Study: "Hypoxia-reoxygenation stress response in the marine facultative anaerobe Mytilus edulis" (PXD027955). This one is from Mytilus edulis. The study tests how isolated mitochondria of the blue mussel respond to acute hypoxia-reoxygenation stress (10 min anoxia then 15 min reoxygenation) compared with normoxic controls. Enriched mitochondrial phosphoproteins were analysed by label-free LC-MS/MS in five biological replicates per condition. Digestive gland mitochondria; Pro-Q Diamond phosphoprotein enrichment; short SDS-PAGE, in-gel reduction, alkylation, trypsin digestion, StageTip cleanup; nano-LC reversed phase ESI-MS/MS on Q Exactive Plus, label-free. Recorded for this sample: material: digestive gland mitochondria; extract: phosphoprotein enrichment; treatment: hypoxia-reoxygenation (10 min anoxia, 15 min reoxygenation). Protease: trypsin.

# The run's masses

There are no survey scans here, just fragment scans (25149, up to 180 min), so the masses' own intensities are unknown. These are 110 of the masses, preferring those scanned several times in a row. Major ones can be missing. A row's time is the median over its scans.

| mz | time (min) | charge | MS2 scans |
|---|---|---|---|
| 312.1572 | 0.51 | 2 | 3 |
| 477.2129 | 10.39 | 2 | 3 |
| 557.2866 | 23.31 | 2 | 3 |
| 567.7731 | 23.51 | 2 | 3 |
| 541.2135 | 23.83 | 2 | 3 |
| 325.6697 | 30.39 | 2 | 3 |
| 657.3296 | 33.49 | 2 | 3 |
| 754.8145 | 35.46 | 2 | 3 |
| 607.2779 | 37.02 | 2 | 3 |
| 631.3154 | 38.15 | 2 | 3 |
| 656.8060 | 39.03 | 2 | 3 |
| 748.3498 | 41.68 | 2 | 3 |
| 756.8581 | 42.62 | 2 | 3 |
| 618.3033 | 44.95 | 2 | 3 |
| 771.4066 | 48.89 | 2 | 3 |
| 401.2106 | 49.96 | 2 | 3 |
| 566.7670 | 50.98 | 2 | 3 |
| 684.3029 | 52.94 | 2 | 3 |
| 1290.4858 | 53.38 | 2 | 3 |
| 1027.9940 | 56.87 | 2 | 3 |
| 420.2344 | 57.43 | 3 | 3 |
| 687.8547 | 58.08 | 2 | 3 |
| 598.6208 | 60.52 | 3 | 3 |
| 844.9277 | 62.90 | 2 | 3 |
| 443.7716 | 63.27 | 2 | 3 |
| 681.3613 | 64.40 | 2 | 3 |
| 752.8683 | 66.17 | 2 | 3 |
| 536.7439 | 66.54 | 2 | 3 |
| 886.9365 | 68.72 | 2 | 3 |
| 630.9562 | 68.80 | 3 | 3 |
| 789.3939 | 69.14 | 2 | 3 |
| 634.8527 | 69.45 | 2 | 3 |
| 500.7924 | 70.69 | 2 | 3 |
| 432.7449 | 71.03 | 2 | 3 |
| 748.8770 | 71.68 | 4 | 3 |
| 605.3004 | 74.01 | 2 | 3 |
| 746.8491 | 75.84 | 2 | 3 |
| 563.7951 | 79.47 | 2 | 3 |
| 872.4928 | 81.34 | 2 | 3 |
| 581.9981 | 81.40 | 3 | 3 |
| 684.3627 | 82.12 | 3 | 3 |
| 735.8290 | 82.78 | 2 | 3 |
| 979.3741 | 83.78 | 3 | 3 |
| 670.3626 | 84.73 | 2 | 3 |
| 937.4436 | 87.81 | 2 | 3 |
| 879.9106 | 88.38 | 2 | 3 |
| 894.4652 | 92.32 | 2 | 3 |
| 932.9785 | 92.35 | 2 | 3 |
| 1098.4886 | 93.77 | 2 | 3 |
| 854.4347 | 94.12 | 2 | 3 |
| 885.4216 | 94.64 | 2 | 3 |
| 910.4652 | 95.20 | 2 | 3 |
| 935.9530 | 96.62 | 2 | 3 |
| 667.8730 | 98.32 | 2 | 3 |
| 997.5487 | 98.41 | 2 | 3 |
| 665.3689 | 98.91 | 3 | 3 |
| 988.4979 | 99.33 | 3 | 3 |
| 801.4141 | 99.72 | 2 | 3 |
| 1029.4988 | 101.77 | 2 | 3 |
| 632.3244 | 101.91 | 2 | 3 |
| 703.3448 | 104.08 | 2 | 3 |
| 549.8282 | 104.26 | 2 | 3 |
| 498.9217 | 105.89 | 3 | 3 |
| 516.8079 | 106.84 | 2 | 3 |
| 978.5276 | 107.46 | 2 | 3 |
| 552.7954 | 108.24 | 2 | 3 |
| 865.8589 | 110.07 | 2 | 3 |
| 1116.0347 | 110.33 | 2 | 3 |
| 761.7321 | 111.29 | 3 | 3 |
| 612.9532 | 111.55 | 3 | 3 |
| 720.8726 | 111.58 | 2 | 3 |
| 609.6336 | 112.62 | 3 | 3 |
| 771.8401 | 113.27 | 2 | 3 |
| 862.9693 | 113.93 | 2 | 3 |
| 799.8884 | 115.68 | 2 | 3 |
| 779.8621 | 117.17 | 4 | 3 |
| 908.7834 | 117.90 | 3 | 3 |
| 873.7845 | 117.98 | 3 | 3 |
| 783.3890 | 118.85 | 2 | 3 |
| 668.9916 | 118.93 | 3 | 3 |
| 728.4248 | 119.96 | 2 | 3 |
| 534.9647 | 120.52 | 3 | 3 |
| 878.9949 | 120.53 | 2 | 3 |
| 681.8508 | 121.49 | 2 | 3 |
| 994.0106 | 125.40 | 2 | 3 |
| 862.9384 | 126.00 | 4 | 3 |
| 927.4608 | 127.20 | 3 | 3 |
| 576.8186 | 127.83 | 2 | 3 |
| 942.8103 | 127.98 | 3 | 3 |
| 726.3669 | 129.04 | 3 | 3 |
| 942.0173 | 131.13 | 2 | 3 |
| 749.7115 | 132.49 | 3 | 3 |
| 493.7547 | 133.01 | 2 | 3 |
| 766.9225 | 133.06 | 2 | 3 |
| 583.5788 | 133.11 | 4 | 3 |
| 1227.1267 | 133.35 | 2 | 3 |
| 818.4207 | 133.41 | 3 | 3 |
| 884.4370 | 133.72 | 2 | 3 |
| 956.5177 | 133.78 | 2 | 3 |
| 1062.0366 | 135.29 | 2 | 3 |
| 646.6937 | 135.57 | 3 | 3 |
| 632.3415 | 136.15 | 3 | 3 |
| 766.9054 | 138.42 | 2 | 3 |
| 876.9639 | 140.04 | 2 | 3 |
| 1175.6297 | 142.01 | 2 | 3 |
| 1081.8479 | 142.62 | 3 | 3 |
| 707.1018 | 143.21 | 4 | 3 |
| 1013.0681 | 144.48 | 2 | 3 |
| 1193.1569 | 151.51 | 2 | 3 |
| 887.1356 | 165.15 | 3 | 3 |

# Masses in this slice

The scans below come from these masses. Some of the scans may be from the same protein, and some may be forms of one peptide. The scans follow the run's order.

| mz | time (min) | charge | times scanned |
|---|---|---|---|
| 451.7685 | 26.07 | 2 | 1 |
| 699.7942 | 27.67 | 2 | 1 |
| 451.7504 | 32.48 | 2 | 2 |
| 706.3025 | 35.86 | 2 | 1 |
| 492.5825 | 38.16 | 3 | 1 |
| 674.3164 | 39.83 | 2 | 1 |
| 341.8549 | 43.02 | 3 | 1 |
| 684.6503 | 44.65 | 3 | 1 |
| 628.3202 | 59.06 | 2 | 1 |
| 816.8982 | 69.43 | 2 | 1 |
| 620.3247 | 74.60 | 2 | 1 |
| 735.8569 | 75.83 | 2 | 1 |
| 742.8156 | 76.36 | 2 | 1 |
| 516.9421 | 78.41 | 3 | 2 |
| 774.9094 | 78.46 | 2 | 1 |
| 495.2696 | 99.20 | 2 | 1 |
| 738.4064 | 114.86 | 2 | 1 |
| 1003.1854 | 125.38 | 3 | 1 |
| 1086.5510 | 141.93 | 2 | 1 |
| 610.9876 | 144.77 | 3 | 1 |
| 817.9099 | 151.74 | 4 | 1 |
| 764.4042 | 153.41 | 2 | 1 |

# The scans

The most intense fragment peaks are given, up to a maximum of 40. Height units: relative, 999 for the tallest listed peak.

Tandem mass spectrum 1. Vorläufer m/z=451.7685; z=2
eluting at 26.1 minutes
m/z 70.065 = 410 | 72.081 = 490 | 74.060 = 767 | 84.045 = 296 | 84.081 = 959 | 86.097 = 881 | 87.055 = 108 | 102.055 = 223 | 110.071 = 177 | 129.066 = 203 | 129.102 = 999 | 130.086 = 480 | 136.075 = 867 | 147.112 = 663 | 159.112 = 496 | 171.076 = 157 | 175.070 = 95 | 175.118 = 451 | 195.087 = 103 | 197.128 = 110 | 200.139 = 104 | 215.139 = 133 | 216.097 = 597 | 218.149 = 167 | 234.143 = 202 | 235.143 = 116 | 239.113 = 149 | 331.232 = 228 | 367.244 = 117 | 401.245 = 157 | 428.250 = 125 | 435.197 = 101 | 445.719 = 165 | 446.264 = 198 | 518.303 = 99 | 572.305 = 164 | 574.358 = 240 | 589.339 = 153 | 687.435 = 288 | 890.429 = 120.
Annotated peaks:
| m/z | ion |
|---|---|
| 129.102 | y1-H2O |
| 84.081 | immonium K-NH3 |
| 86.097 | immonium L/I |
| 74.060 | a1 |
| 147.112 | y1 |
| 216.097 | b2 |
| 130.086 | y1-NH3 |
| 687.435 | y6 |
| 574.358 | y5 |
| 331.232 | y3 |
| 446.264 | y4 |
| 218.149 | y2 |
| 572.305 | b5 |
| 401.245 | y7++ |
| 428.250 | y4-H2O |
| 87.055 | immonium N |
| 200.139 | y2-H2O |
Peptide: TNLKDIAK
Estimated confidence: almost certain, 99%
Source protein: methylmalonate-semialdehyde dehydrogenase (CoA acylating) (MEDL_13616, A0A8S3QX71)

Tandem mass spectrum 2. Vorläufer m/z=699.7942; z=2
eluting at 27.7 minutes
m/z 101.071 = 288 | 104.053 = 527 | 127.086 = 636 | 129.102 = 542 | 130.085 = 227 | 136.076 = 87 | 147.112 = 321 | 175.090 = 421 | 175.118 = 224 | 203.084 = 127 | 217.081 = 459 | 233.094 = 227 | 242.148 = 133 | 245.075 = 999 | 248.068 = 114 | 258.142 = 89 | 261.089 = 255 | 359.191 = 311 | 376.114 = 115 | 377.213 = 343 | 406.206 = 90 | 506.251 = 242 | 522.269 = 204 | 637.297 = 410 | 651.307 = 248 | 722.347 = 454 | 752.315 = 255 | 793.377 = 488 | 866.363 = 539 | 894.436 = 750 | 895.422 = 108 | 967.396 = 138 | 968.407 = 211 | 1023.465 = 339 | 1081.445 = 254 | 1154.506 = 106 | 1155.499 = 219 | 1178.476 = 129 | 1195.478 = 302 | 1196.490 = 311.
Annotated peaks:
| m/z | ion |
|---|---|
| 245.075 | b2 |
| 894.436 | y8 |
| 129.102 | y1-H2O |
| 104.053 | immonium M |
| 793.377 | y7 |
| 217.081 | a2 |
| 722.347 | y6 |
| 1023.465 | y9 |
| 147.112 | y1 |
| 261.089 | internal-EM |
| 651.307 | y5 |
| 130.085 | y1-NH3 |
| 233.094 | internal-EM-CO |
| 522.269 | y4 |
| 376.114 | b3 |
| 248.068 | internal-SC(+57.02) |
| 1154.506 | y10 |
Peptide: DEMETAAESC(+57.02)KK
Estimated confidence: almost certain, 99%
Source protein: methylmalonate-semialdehyde dehydrogenase (CoA acylating) (MEDL_13616, A0A8S3QX71)

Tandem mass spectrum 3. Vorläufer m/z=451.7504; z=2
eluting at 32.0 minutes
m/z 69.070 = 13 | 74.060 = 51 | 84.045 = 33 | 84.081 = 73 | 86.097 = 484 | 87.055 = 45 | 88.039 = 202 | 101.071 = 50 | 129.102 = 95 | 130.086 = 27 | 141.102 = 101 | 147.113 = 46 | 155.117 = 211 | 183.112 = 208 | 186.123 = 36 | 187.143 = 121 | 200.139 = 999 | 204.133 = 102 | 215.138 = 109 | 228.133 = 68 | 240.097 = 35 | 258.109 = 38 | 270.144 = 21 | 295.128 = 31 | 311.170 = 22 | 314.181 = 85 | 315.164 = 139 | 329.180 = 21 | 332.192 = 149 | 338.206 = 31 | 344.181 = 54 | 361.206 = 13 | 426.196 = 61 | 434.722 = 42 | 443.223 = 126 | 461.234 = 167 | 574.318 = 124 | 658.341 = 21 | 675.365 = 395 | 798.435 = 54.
Annotated peaks:
| m/z | ion |
|---|---|
| 200.139 | a2 |
| 86.097 | immonium L/I |
| 675.365 | y6 |
| 461.234 | y4 |
| 332.192 | y3 |
| 315.164 | y3-NH3 |
| 443.223 | y4-H2O |
| 574.318 | y5 |
| 187.143 | internal-IT-CO |
| 215.138 | internal-IT |
| 204.133 | y2 |
| 129.102 | y1-H2O |
| 314.181 | y3-H2O |
| 84.081 | immonium K-NH3 |
| 228.133 | b2 |
| 344.181 | internal-TLE |
| 74.060 | immonium T |
| 101.071 | immonium Q |
| 147.113 | y1 |
| 87.055 | a1 |
| 258.109 | internal-EQ |
| 186.123 | y2-H2O |
| 240.097 | internal-EQ-H2O |
| 84.045 | immonium E-H2O |
| 130.086 | y1-NH3 |
| 311.170 | b3-H2O |
| 658.341 | y6-NH3 |
| 329.180 | b3 |
Peptide: NITLEQGK
Estimated confidence: almost certain, 99%
Source protein: methylmalonate-semialdehyde dehydrogenase (CoA acylating) (MEDL_13616, A0A8S3QX71)

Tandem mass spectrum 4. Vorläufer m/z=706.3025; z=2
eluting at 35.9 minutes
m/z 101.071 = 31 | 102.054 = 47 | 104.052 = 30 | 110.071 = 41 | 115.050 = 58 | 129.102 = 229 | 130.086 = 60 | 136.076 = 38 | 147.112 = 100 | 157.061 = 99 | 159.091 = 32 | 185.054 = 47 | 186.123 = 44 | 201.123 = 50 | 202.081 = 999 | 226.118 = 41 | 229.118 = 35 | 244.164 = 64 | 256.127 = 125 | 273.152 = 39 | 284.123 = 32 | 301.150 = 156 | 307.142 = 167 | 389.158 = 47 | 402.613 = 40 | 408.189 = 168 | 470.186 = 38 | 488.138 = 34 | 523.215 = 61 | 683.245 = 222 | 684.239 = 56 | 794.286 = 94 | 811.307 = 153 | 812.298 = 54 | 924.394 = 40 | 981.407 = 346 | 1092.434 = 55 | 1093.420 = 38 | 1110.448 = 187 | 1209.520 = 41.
Annotated peaks: no ion series assigned
Peptide: unassigned

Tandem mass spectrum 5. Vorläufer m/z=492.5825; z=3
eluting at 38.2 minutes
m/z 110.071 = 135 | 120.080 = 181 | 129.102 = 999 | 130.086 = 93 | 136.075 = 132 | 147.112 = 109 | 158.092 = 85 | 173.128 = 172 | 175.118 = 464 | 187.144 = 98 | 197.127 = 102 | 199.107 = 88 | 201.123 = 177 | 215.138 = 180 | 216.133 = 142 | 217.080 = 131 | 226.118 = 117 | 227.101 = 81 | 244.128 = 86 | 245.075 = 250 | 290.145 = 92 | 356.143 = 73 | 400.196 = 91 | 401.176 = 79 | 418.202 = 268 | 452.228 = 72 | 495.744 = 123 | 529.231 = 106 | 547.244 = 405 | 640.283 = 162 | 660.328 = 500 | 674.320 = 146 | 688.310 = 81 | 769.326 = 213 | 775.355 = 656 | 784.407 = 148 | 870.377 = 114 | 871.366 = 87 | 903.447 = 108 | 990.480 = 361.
Annotated peaks:
| m/z | ion |
|---|---|
| 775.355 | y6 |
| 660.328 | y5 |
| 175.118 | y1 |
| 547.244 | y4 |
| 990.480 | y8 |
| 418.202 | y3 |
| 245.075 | internal-DE |
| 201.123 | internal-IS |
| 173.128 | internal-IS-CO |
| 674.320 | y11++ |
| 216.133 | a2 |
| 217.080 | internal-DE-CO |
| 495.744 | y8++ |
| 226.118 | b2-H2O |
| 903.447 | y7 |
| 529.231 | y4-H2O |
| 290.145 | y2 |
| 400.196 | y3-H2O |
| 244.128 | b2 |
| 158.092 | y1-NH3 |
| 227.101 | b2-NH3 |
| 401.176 | y3-NH3 |
| 356.143 | b3-NH3 |
| 452.228 | y7++ |
Peptide: KDEISKDLEQDR
Estimated confidence: almost certain, 99%
Source protein: SLC30A9 (MEDL_33499, A0A8S3SGS2)

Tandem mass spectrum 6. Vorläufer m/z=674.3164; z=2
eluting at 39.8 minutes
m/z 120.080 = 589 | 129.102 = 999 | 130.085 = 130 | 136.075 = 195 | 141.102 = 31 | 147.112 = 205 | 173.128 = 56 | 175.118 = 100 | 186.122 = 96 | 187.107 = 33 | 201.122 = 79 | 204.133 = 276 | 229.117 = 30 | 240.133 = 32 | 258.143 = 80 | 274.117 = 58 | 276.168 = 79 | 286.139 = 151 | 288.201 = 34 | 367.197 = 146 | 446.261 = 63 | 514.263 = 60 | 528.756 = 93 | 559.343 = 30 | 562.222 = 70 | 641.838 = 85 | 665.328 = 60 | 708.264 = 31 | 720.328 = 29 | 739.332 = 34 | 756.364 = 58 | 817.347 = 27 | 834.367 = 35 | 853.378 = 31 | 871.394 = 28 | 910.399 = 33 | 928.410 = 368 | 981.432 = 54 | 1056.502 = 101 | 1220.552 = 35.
Annotated peaks:
| m/z | ion |
|---|---|
| 129.102 | y1-H2O |
| 120.080 | immonium F |
| 928.410 | y8 |
| 204.133 | y2 |
| 147.112 | y1 |
| 136.075 | immonium Y |
| 367.197 | y3 |
| 130.085 | y1-NH3 |
| 1056.502 | y9 |
| 186.122 | y2-H2O |
| 528.756 | y9++ |
| 276.168 | internal-FK |
| 514.263 | y4 |
| 274.117 | b3-H2O |
| 756.364 | y6 |
| 981.432 | b9 |
| 834.367 | b8 |
| 739.332 | y6-NH3 |
| 910.399 | y8-H2O |
| 187.107 | y2-NH3 |
| 853.378 | y7-H2O |
| 720.328 | b7 |
| 871.394 | y7 |
| 817.347 | b8-NH3 |
Peptide: GSFKGDQNFYGK
Estimated confidence: almost certain, 99%
Source protein: methylmalonate-semialdehyde dehydrogenase (CoA acylating) (MEDL_13616, A0A8S3QX71)

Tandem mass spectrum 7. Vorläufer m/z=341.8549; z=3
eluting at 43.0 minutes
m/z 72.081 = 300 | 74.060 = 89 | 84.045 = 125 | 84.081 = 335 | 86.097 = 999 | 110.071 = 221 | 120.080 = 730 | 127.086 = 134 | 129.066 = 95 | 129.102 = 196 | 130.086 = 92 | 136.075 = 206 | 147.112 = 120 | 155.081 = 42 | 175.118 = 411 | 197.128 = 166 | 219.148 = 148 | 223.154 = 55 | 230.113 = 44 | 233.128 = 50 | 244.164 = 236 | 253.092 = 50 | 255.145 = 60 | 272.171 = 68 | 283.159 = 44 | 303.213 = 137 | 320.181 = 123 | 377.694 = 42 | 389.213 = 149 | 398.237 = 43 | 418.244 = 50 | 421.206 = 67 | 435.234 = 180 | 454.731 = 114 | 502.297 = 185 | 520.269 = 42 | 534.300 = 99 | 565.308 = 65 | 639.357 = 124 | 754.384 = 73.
Annotated peaks:
| m/z | ion |
|---|---|
| 86.097 | immonium L/I |
| 175.118 | y1 |
| 72.081 | immonium V |
| 110.071 | immonium H |
| 502.297 | y4 |
| 389.213 | y3 |
| 127.086 | internal-GP-CO |
| 639.357 | y5 |
| 320.181 | y5++ |
| 454.731 | y8++ |
| 754.384 | y6 |
| 253.092 | internal-DH |
| 377.694 | y6++ |
| 155.081 | internal-GP |
Peptide: IGPDHIVDR with an M+2 precursor
Estimated confidence: almost certain, 99%
Source protein: PLXNA (MEDL_1027, A0A8S3PPB3)

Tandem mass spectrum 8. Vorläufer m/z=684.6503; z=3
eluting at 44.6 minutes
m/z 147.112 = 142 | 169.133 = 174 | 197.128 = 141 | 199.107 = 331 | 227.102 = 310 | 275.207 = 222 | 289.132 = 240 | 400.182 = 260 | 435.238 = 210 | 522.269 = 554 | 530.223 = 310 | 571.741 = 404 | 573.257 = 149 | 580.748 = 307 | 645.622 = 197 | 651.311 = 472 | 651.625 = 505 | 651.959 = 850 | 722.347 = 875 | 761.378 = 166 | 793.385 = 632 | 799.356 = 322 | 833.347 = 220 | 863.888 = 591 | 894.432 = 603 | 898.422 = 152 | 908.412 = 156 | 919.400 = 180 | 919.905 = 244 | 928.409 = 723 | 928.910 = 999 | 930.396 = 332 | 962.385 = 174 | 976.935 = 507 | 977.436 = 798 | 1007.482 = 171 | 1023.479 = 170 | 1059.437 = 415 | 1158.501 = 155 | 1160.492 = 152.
Against scan 2, this peptide measures about 653.36 Da heavier. Shared peaks include that scan's y1, y4, y5, y6, y7, y8 and y9. Moved by the same mass: that scan's b2 to 898.422 (b8 here).
Annotated peaks:
| m/z | ion |
|---|---|
| 928.910 | y16++ 13C |
| 722.347 | y6 |
| 651.959 | y17+++ 13C |
| 977.436 | y17++ 13C |
| 928.409 | y16++ |
| 793.385 | y7 |
| 894.432 | y8 |
| 863.888 | y15++ |
| 522.269 | y4 |
| 976.935 | y17++ |
| 651.625 | y17+++ |
| 651.311 | y5 |
| 199.107 | internal-PE-CO |
| 227.102 | internal-PE |
| 919.905 | y16-H2O++ 13C |
| 289.132 | internal-C(+57.02)K |
| 275.207 | y2 |
| 435.238 | y3 |
| 919.400 | y16-H2O++ |
| 169.133 | a2 |
| 1023.479 | y9 |
| 1158.501 | b10 |
| 898.422 | b8 |
| 147.112 | y1 |
| 197.128 | b2 |
Peptide: VPEATRDEMETAAESC(+57.02)KK
Estimated confidence: almost certain, 99%
Source protein: methylmalonate-semialdehyde dehydrogenase (CoA acylating) (MEDL_13616, A0A8S3QX71)

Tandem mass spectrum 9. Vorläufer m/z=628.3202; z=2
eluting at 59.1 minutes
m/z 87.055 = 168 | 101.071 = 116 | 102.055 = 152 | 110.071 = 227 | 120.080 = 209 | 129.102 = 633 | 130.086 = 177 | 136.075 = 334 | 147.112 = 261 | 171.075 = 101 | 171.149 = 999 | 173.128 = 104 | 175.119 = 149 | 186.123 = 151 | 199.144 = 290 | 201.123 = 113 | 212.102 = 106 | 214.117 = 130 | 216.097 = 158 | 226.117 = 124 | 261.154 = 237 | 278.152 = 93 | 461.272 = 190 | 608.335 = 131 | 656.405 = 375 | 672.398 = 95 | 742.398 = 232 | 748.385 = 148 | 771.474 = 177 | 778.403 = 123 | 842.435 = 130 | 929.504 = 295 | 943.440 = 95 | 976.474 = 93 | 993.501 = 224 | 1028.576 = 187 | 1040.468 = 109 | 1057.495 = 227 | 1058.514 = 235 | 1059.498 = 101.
Annotated peaks:
| m/z | ion |
|---|---|
| 171.149 | a2 |
| 129.102 | y1-H2O |
| 199.144 | b2 |
| 147.112 | y1 |
| 261.154 | y2 |
| 1057.495 | y9 |
| 993.501 | y9-CH4SO |
| 120.080 | immonium F |
| 461.272 | y4 |
| 130.086 | y1-NH3 |
| 87.055 | immonium N |
| 608.335 | y5 |
| 778.403 | y7-CH4SO |
| 1040.468 | y9-NH3 |
| 943.440 | y8 |
Peptide: VVNTSM(+15.99)FSINK
Estimated confidence: almost certain, 99%
Source protein: CAPN5 (MEDL_49413, A0A8S3U057)

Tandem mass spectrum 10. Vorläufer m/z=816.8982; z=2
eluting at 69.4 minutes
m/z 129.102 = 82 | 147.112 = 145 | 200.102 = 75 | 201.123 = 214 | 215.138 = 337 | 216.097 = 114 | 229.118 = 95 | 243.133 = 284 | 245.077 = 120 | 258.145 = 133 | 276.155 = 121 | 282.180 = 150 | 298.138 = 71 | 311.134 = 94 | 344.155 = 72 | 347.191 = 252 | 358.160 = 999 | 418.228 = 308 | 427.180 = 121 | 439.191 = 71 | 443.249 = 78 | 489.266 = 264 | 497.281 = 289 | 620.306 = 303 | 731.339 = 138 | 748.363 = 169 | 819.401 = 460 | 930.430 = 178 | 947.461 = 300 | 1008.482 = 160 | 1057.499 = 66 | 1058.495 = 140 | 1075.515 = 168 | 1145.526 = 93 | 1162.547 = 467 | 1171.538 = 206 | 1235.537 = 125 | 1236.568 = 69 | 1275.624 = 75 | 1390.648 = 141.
Annotated peaks:
| m/z | ion |
|---|---|
| 358.160 | b3 |
| 1162.547 | y11 |
| 819.401 | y8 |
| 215.138 | a2 |
| 418.228 | y4 |
| 620.306 | y6 |
| 947.461 | y9 |
| 243.133 | b2 |
| 489.266 | y5 |
| 347.191 | y3 |
| 201.123 | internal-LS |
| 930.430 | y9-NH3 |
| 748.363 | y7 |
| 1075.515 | y10 |
| 147.112 | y1 |
| 1390.648 | y13 |
| 1058.495 | y10-NH3 |
| 731.339 | y7-NH3 |
| 258.145 | y2-H2O |
| 276.155 | y2 |
| 245.077 | internal-ED |
| 216.097 | internal-SQ |
| 229.118 | internal-DL |
| 1145.526 | y11-NH3 |
| 129.102 | y1-H2O |
| 200.102 | internal-QA |
| 1275.624 | y12 |
| 344.155 | internal-SQQ |
| 1057.499 | y10-H2O |
Peptide: IEDLSQQAQMAAAEK
Estimated confidence: almost certain, 99%
Source protein: EGD2 (MEDL_24135, A0A8S3RTF5)

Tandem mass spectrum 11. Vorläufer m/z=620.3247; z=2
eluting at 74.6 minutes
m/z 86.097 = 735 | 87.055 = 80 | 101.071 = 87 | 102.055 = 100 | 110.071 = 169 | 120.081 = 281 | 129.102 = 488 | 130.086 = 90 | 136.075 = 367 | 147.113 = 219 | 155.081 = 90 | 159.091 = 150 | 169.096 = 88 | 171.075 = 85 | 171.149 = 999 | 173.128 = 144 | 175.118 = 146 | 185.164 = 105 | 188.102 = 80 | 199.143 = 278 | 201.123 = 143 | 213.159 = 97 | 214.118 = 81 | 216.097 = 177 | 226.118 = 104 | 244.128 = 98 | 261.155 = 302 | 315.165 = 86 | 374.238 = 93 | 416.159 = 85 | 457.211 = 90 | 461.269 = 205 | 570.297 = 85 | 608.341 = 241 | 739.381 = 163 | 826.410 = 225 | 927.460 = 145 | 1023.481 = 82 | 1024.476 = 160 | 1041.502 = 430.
Relative to scan 9, this peptide measures about 15.99 Da lighter. The peaks in common include scan 9's b2, y1, y2, y4 and y5. Shifted by that mass: that scan's y8 to 927.460, y9 to 1041.502.
Annotated peaks:
| m/z | ion |
|---|---|
| 171.149 | a2 |
| 86.097 | immonium L/I |
| 129.102 | y1-H2O |
| 1041.502 | y9 |
| 261.155 | y2 |
| 120.081 | immonium F |
| 199.143 | b2 |
| 608.341 | y5 |
| 826.410 | y7 |
| 147.113 | y1 |
| 461.269 | y4 |
| 216.097 | internal-NT |
| 739.381 | y6 |
| 1024.476 | y9-NH3 |
| 927.460 | y8 |
| 173.128 | internal-SI-CO |
| 201.123 | internal-SI |
| 244.128 | y2-NH3 |
| 374.238 | y3 |
| 130.086 | y1-NH3 |
| 315.165 | internal-VNT |
| 1023.481 | y9-H2O |
| 214.118 | internal-VN |
| 188.102 | internal-NT-CO |
| 87.055 | immonium N |
Peptide: VVNTSMFSINK
Estimated confidence: almost certain, 99%
Source protein: CAPN5 (MEDL_49413, A0A8S3U057)

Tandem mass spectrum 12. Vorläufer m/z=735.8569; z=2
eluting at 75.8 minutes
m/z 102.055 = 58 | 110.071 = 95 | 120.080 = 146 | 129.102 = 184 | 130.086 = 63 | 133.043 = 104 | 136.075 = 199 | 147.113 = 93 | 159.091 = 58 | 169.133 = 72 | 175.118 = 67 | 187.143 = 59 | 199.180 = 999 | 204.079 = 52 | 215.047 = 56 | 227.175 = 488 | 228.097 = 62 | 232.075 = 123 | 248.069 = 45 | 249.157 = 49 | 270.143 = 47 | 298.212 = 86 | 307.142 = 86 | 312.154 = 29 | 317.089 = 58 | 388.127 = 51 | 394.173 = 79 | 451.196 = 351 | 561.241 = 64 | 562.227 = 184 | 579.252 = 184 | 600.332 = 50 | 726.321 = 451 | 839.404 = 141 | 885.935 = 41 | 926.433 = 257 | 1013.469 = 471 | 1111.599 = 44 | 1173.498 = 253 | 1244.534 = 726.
Annotated peaks:
| m/z | ion |
|---|---|
| 199.180 | a2 |
| 1244.534 | y11 |
| 227.175 | b2 |
| 1013.469 | y9 |
| 726.321 | y6 |
| 451.196 | y4 |
| 926.433 | y8 |
| 1173.498 | y10 |
| 129.102 | y1-H2O |
| 562.227 | y5-NH3 |
| 579.252 | y5 |
| 120.080 | immonium F |
| 839.404 | y7 |
| 232.075 | internal-AC(+57.02) |
| 133.043 | immonium C(cam) |
| 147.113 | y1 |
| 307.142 | y2 |
| 298.212 | b3 |
| 394.173 | y3 |
| 561.241 | y5-H2O |
| 130.086 | y1-NH3 |
| 204.079 | internal-AC(+57.02)-CO |
| 248.069 | internal-C(+57.02)S |
Peptide: LIAC(+57.02)SSLFQGSC(+57.02)K
Estimated confidence: almost certain, 99%
Source protein: PLXNA (MEDL_1027, A0A8S3PPB3)

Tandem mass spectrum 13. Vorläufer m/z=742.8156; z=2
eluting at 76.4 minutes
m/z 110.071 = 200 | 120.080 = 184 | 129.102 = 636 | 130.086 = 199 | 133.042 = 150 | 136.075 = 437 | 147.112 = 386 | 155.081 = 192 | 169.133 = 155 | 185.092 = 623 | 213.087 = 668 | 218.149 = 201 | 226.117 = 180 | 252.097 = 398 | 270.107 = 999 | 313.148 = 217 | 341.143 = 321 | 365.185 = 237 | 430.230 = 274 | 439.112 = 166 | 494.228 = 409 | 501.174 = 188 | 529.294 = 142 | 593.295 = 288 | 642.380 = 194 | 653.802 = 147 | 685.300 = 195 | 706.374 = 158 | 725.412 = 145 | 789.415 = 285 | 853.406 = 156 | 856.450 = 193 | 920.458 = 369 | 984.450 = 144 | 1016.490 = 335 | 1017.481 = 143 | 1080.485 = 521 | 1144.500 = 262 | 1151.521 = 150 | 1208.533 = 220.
Annotated peaks:
| m/z | ion |
|---|---|
| 270.107 | b3 |
| 213.087 | b2 |
| 129.102 | y1-H2O |
| 185.092 | a2 |
| 1080.485 | y9-CH4SO |
| 494.228 | y4 |
| 252.097 | b3-H2O |
| 147.112 | y1 |
| 920.458 | y8-CH4SO |
| 341.143 | b4 |
| 593.295 | y5 |
| 789.415 | y7-CH4SO |
| 430.230 | y4-CH4SO |
| 365.185 | y3 |
| 313.148 | a4 |
| 218.149 | y2 |
| 130.086 | y1-NH3 |
| 685.300 | y12++ |
| 642.380 | y6-CH4SO |
| 155.081 | internal-PG |
| 501.174 | b5 |
| 226.117 | internal-PGA |
| 439.112 | internal-C(+57.02)MM(+15.99) |
| 706.374 | y6 |
| 853.406 | y7 |
| 1151.521 | y10-CH4SO |
| 133.042 | immonium C(cam) |
| 984.450 | y8 |
| 529.294 | y5-CH4SO |
Peptide: DPGAC(+57.02)MM(+15.99)LVEM(+15.99)AK
Estimated confidence: highly likely, 95%
Source protein: methylmalonate-semialdehyde dehydrogenase (CoA acylating) (MEDL_13616, A0A8S3QX71)

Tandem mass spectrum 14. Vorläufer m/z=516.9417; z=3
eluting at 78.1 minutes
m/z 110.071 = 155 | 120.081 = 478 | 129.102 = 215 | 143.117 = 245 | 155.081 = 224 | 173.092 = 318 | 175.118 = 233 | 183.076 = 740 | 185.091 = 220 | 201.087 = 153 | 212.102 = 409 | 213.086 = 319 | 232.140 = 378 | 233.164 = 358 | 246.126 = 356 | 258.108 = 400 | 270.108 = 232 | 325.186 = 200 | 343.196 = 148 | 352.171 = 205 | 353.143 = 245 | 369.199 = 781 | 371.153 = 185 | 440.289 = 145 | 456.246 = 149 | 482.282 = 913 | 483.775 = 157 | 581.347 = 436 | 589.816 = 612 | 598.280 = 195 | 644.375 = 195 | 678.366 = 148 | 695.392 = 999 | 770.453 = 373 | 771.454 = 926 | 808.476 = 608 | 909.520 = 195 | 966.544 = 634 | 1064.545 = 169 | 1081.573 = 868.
Annotated peaks:
| m/z | ion |
|---|---|
| 695.392 | y6 |
| 482.282 | y4 |
| 1081.573 | y10 |
| 369.199 | y3 |
| 183.076 | b2-H2O |
| 966.544 | y9 |
| 589.816 | y11++ |
| 808.476 | y7 |
| 581.347 | y5 |
| 258.108 | b3 |
| 232.140 | y2 |
| 213.086 | internal-PD |
| 173.092 | a2 |
| 175.118 | y1 |
| 270.108 | internal-PDG |
| 185.091 | internal-PD-CO |
| 352.171 | y3-NH3 |
| 909.520 | y8 |
| 598.280 | internal-PDGTLN |
| 371.153 | internal-PDGT |
| 1064.545 | y10-NH3 |
| 483.775 | y9++ |
| 110.071 | immonium H |
| 201.087 | b2 |
| 678.366 | y6-NH3 |
| 440.289 | internal-LNVI |
Peptide: EAGLPDGTLNVIHGR
Estimated confidence: almost certain, 99%
Source protein: methylmalonate-semialdehyde dehydrogenase (CoA acylating) (MEDL_13616, A0A8S3QX71)

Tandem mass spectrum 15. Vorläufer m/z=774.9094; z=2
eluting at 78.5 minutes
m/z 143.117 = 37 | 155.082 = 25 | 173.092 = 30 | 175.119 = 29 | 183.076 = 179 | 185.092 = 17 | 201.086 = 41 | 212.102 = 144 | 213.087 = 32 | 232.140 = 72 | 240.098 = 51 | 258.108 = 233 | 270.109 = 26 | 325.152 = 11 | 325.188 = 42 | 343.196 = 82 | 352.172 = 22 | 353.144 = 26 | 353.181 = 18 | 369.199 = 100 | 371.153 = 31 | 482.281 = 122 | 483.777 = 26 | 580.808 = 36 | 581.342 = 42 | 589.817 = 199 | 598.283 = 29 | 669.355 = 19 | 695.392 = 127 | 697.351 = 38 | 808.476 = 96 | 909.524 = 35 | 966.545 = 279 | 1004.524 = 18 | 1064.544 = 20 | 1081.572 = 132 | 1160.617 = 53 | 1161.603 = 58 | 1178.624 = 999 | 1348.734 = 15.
The same neutral mass as scan 14, at another charge and at about the same time. Recurring here: that scan's y4, y6, y7, y8, y9, y9++, y10 and y11++.
Annotated peaks:
| m/z | ion |
|---|---|
| 1178.624 | y11 |
| 966.545 | y9 |
| 258.108 | b3 |
| 589.817 | y11++ |
| 183.076 | b2-H2O |
| 1081.572 | y10 |
| 695.392 | y6 |
| 482.281 | y4 |
| 369.199 | y3 |
| 808.476 | y7 |
| 232.140 | y2 |
| 1161.603 | y11-NH3 |
| 1160.617 | y11-H2O |
| 240.098 | b3-H2O |
| 201.086 | b2 |
| 580.808 | y11-H2O++ |
| 909.524 | y8 |
| 213.087 | internal-PD |
| 371.153 | internal-PDGT |
| 173.092 | a2 |
| 175.119 | y1 |
| 598.283 | internal-PDGTLN |
| 483.777 | y9++ |
| 270.109 | internal-PDG |
| 352.172 | y3-NH3 |
| 1064.544 | y10-NH3 |
| 353.181 | b4-H2O |
| 185.092 | internal-PD-CO |
| 1348.734 | y13 |
Peptide: EAGLPDGTLNVIHGR
Estimated confidence: almost certain, 99%
Source protein: methylmalonate-semialdehyde dehydrogenase (CoA acylating) (MEDL_13616, A0A8S3QX71)

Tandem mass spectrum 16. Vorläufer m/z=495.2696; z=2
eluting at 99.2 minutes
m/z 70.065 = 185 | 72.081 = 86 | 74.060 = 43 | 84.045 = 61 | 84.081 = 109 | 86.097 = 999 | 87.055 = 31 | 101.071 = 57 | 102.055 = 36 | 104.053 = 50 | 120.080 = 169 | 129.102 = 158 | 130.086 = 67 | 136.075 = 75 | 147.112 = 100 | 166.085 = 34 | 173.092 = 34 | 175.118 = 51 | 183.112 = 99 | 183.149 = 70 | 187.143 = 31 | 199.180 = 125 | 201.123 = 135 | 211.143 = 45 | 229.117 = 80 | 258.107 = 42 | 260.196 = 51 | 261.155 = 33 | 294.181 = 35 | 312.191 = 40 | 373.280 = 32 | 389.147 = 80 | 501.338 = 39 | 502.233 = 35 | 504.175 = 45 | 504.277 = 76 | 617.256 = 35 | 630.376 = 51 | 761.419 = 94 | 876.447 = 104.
Annotated peaks:
| m/z | ion |
|---|---|
| 86.097 | immonium L/I |
| 129.102 | y1-H2O |
| 201.123 | a2 |
| 84.081 | immonium K-NH3 |
| 876.447 | y7 |
| 147.112 | y1 |
| 761.419 | y6 |
| 389.147 | internal-MEQ |
| 229.117 | b2 |
| 130.086 | y1-NH3 |
| 84.045 | immonium E-H2O |
| 101.071 | immonium Q |
| 260.196 | y2 |
| 630.376 | y5 |
| 104.053 | immonium M |
| 504.175 | internal-DMEQ |
| 258.107 | internal-EQ |
| 501.338 | y4 |
| 102.055 | immonium E |
| 502.233 | internal-MEQL |
| 617.256 | b5 |
| 373.280 | y3 |
Peptide: LDMEQLLK
Estimated confidence: almost certain, 98%
Source protein: SLC30A9 (MEDL_33499, A0A8S3SGS2)

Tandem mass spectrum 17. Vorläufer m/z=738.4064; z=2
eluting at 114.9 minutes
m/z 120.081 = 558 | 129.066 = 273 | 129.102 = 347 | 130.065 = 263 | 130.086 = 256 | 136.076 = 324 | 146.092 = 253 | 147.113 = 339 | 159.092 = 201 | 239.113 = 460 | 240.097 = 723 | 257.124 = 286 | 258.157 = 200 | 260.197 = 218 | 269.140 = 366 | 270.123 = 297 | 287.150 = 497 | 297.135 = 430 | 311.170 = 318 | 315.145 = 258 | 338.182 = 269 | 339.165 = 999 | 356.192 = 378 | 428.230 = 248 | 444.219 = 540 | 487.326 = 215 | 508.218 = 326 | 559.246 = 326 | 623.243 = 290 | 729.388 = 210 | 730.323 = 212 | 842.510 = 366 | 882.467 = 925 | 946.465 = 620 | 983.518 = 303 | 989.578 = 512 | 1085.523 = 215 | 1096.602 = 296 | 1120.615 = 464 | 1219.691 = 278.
Annotated peaks:
| m/z | ion |
|---|---|
| 339.165 | b3-NH3 |
| 240.097 | b2-NH3 |
| 120.081 | immonium F |
| 989.578 | y8 |
| 1120.615 | y9 |
| 239.113 | b2-H2O |
| 356.192 | b3 |
| 842.510 | y7 |
| 129.102 | y1-H2O |
| 147.113 | y1 |
| 257.124 | b2 |
| 1219.691 | y10 |
| 338.182 | b3-H2O |
| 130.086 | y1-NH3 |
| 260.197 | y2 |
| 1085.523 | b9-H2O |
| 487.326 | y4 |
Peptide: QQVMFNLQNLIK
Estimated confidence: almost certain, 99%
Source protein: methylmalonate-semialdehyde dehydrogenase (CoA acylating) (MEDL_13616, A0A8S3QX71)

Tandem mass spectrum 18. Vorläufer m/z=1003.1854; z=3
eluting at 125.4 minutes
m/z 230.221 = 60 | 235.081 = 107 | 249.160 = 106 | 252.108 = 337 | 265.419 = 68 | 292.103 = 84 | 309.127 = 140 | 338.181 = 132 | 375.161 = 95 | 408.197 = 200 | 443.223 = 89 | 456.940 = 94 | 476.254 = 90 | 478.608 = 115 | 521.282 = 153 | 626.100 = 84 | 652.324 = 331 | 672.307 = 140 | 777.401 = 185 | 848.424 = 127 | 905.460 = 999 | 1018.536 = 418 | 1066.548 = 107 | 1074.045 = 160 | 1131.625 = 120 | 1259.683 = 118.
Annotated peaks:
| m/z | ion |
|---|---|
| 905.460 | y10 |
| 1018.536 | y11 |
| 252.108 | b2 |
| 652.324 | b6 |
| 408.197 | b4 |
| 777.401 | y8 |
| 521.282 | b5 |
| 309.127 | b3 |
| 848.424 | y9 |
| 1131.625 | y12 |
| 1259.683 | y13 |
| 235.081 | b2-NH3 |
| 443.223 | internal-ANKE |
| 292.103 | b3-NH3 |
Peptide: NHGVIMPDANKENTLNQLIGAAFGAAGQR
Estimated confidence: highly likely, 90%
Source protein: methylmalonate-semialdehyde dehydrogenase (CoA acylating) (MEDL_13616, A0A8S3QX71)

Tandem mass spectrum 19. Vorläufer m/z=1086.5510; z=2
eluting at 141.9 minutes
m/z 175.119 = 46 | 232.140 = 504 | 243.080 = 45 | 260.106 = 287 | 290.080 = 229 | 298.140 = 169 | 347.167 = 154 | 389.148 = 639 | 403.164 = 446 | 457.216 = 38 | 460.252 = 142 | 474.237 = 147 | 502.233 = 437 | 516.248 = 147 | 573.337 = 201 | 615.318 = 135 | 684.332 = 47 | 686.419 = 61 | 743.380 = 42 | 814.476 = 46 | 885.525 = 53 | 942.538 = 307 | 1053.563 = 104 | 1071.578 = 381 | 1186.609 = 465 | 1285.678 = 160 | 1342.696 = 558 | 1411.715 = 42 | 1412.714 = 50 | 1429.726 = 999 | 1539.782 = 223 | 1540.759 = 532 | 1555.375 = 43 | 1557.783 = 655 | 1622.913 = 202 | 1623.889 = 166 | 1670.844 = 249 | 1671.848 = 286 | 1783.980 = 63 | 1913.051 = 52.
Annotated peaks: no ion series assigned
Peptide: not identified

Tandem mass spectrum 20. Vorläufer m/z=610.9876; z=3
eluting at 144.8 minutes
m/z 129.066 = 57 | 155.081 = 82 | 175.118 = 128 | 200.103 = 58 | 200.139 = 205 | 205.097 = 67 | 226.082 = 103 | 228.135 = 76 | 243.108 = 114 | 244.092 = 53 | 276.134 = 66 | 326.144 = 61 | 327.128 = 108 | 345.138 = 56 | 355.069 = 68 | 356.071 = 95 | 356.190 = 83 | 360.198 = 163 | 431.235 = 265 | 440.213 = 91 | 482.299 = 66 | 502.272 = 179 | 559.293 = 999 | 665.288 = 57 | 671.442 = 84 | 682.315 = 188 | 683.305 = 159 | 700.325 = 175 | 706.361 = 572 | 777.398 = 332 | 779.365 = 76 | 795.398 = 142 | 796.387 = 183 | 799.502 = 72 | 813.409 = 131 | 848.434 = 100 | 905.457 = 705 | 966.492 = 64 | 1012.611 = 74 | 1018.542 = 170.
Relative to scan 18, this peptide measures about 1176.59 Da lighter. The peaks in common include scan 18's y8, y9, y10 and y11.
Annotated peaks:
| m/z | ion |
|---|---|
| 559.293 | y6 |
| 905.457 | y10 |
| 706.361 | y7 |
| 777.398 | y8 |
| 431.235 | y4 |
| 200.139 | internal-LN-CO |
| 682.315 | b6-H2O |
| 796.387 | b7-NH3 |
| 502.272 | y5 |
| 700.325 | b6 |
| 1018.542 | y11 |
| 360.198 | y3 |
| 795.398 | b7-H2O |
| 813.409 | b7 |
| 175.118 | y1 |
| 243.108 | internal-NQ |
| 327.128 | b3-H2O |
| 226.082 | b2-H2O |
| 848.434 | y9 |
| 440.213 | b4-H2O |
| 356.190 | internal-LNQ |
| 228.135 | internal-LN |
| 205.097 | internal-FG |
| 276.134 | internal-AFG |
| 966.492 | b9-NH3 |
| 200.103 | internal-GAA |
| 129.066 | internal-GA |
| 345.138 | b3 |
| 244.092 | b2 |
Peptide: ENTLNQLIGAAFGAAGQR
Estimated confidence: almost certain, 99%
Source protein: methylmalonate-semialdehyde dehydrogenase (CoA acylating) (MEDL_13616, A0A8S3QX71)

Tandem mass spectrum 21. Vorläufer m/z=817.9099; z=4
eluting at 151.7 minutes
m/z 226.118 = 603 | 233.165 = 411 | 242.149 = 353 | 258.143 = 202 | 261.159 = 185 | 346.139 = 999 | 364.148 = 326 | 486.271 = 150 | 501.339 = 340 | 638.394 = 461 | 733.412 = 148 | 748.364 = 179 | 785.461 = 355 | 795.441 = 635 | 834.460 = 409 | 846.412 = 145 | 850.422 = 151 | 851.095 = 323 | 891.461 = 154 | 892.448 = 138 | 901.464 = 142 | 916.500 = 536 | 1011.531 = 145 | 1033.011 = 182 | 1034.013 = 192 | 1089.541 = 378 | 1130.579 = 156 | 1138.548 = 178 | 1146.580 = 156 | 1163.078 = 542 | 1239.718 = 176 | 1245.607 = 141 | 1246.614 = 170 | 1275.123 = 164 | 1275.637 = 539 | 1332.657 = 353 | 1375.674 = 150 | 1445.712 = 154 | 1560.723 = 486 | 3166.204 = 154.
Annotated peaks:
| m/z | ion |
|---|---|
| 346.139 | b3-H2O |
| 916.500 | y7 |
| 1560.723 | y13 |
| 638.394 | y5 |
| 785.461 | y6 |
| 501.339 | y4 |
| 364.148 | b3 |
| 258.143 | y2-NH3 |
| 748.364 | internal-PQFLFD |
| 1275.123 | y21++ |
| 850.422 | y21+++ |
| 486.271 | internal-PQFL |
| 892.448 | y15-H2O++ |
Peptide: DTFLQNPQFLFDIKDAEDDVMFHLLQK with an M+1 precursor
Estimated confidence: more likely than not, 80%
Next best: DTFLQN(+0.98)PQFLFDIKDAEDDVMFHLLQK - less likely, 5%; other - less likely, 15%
Source protein: CAPN5 (MEDL_49413, A0A8S3U057)

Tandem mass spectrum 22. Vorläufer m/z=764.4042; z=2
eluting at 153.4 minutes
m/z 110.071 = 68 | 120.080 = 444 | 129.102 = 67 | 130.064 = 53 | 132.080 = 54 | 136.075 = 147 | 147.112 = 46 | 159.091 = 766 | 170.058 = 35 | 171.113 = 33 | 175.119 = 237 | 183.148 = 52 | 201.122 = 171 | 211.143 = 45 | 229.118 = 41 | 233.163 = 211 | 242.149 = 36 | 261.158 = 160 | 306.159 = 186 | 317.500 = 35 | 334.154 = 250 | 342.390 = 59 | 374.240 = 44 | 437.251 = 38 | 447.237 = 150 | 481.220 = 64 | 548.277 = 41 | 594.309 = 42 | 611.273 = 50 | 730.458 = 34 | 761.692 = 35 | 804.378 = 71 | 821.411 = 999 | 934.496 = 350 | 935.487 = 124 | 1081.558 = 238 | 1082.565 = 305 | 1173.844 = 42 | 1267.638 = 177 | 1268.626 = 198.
Annotated peaks:
| m/z | ion |
|---|---|
| 821.411 | y7 |
| 159.091 | immonium W |
| 120.080 | immonium F |
| 934.496 | y8 |
| 1082.565 | y9 13C |
| 334.154 | internal-FW |
| 1081.558 | y9 |
| 175.119 | y1 |
| 233.163 | a2 |
| 306.159 | internal-FW-CO |
| 1267.638 | y10 |
| 261.158 | b2 |
| 447.237 | b3 |
| 804.378 | y7-NH3 |
| 481.220 | internal-FWF |
| 183.148 | internal-LP-CO |
| 611.273 | y5 |
| 211.143 | internal-LP |
| 594.309 | b4 |
Peptide: LFWFLPIFSSDR
Estimated confidence: almost certain, 99%
Source protein: Palmitoyltransferase (MEDL_53760, A0A8S3UGN7)

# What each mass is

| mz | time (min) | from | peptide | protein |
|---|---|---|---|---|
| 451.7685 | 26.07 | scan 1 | TNLKDIAK | methylmalonate-semialdehyde dehydrogenase (CoA acylating) (A0A8S3QX71) |
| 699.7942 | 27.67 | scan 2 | DEMETAAESC(+57.02)KK | methylmalonate-semialdehyde dehydrogenase (CoA acylating) (A0A8S3QX71) |
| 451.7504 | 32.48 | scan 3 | NITLEQGK | methylmalonate-semialdehyde dehydrogenase (CoA acylating) (A0A8S3QX71) |
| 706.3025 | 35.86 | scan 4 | unknown | - |
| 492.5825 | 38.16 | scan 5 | KDEISKDLEQDR | SLC30A9 (A0A8S3SGS2) |
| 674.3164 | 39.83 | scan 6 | GSFKGDQNFYGK | methylmalonate-semialdehyde dehydrogenase (CoA acylating) (A0A8S3QX71) |
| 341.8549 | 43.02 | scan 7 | IGPDHIVDR with an M+2 precursor | PLXNA (A0A8S3PPB3) |
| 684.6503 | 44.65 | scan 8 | VPEATRDEMETAAESC(+57.02)KK | methylmalonate-semialdehyde dehydrogenase (CoA acylating) (A0A8S3QX71) |
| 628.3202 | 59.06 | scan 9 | VVNTSM(+15.99)FSINK | CAPN5 (A0A8S3U057) |
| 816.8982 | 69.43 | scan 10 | IEDLSQQAQMAAAEK | EGD2 (A0A8S3RTF5) |
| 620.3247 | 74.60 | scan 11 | VVNTSMFSINK | CAPN5 (A0A8S3U057) |
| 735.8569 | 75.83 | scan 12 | LIAC(+57.02)SSLFQGSC(+57.02)K | PLXNA (A0A8S3PPB3) |
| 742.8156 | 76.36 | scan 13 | DPGAC(+57.02)MM(+15.99)LVEM(+15.99)AK | methylmalonate-semialdehyde dehydrogenase (CoA acylating) (A0A8S3QX71) |
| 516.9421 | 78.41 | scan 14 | EAGLPDGTLNVIHGR | methylmalonate-semialdehyde dehydrogenase (CoA acylating) (A0A8S3QX71) |
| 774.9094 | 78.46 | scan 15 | EAGLPDGTLNVIHGR | methylmalonate-semialdehyde dehydrogenase (CoA acylating) (A0A8S3QX71) |
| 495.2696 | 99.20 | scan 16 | LDMEQLLK | SLC30A9 (A0A8S3SGS2) |
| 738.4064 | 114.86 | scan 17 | QQVMFNLQNLIK | methylmalonate-semialdehyde dehydrogenase (CoA acylating) (A0A8S3QX71) |
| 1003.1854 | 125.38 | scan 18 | NHGVIMPDANKENTLNQLIGAAFGAAGQR | methylmalonate-semialdehyde dehydrogenase (CoA acylating) (A0A8S3QX71) |
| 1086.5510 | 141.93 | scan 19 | unknown | - |
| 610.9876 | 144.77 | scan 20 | ENTLNQLIGAAFGAAGQR | methylmalonate-semialdehyde dehydrogenase (CoA acylating) (A0A8S3QX71) |
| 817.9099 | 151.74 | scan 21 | DTFLQNPQFLFDIKDAEDDVMFHLLQK with an M+1 precursor (uncertain) | CAPN5 (A0A8S3U057) |
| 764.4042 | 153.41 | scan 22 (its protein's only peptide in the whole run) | LFWFLPIFSSDR | Palmitoyltransferase (A0A8S3UGN7) (rests on one peptide) |

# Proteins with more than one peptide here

- Scans 1, 2, 3, 6, 8, 13, 14, 15, 17, 18 and 20: 10 peptides of methylmalonate-semialdehyde dehydrogenase (CoA acylating) (MEDL_13616, A0A8S3QX71). These scans cover residues 55-72, 86-113, 198-225, 272-300 and 473-484 of its 520 residues.
- Scans 5 and 16: 2 peptides of SLC30A9 (MEDL_33499, A0A8S3SGS2). These scans cover residues 483-494 and 532-539 of its 591 residues.
- Scans 7 and 12: 2 peptides of PLXNA (MEDL_1027, A0A8S3PPB3). These scans cover residues 108-120 and 335-343 of its 463 residues.
- Scans 9, 11 and 21: 2 peptides of CAPN5 (MEDL_49413, A0A8S3U057). These scans cover residues 829-839 and 864-890 of its 1122 residues.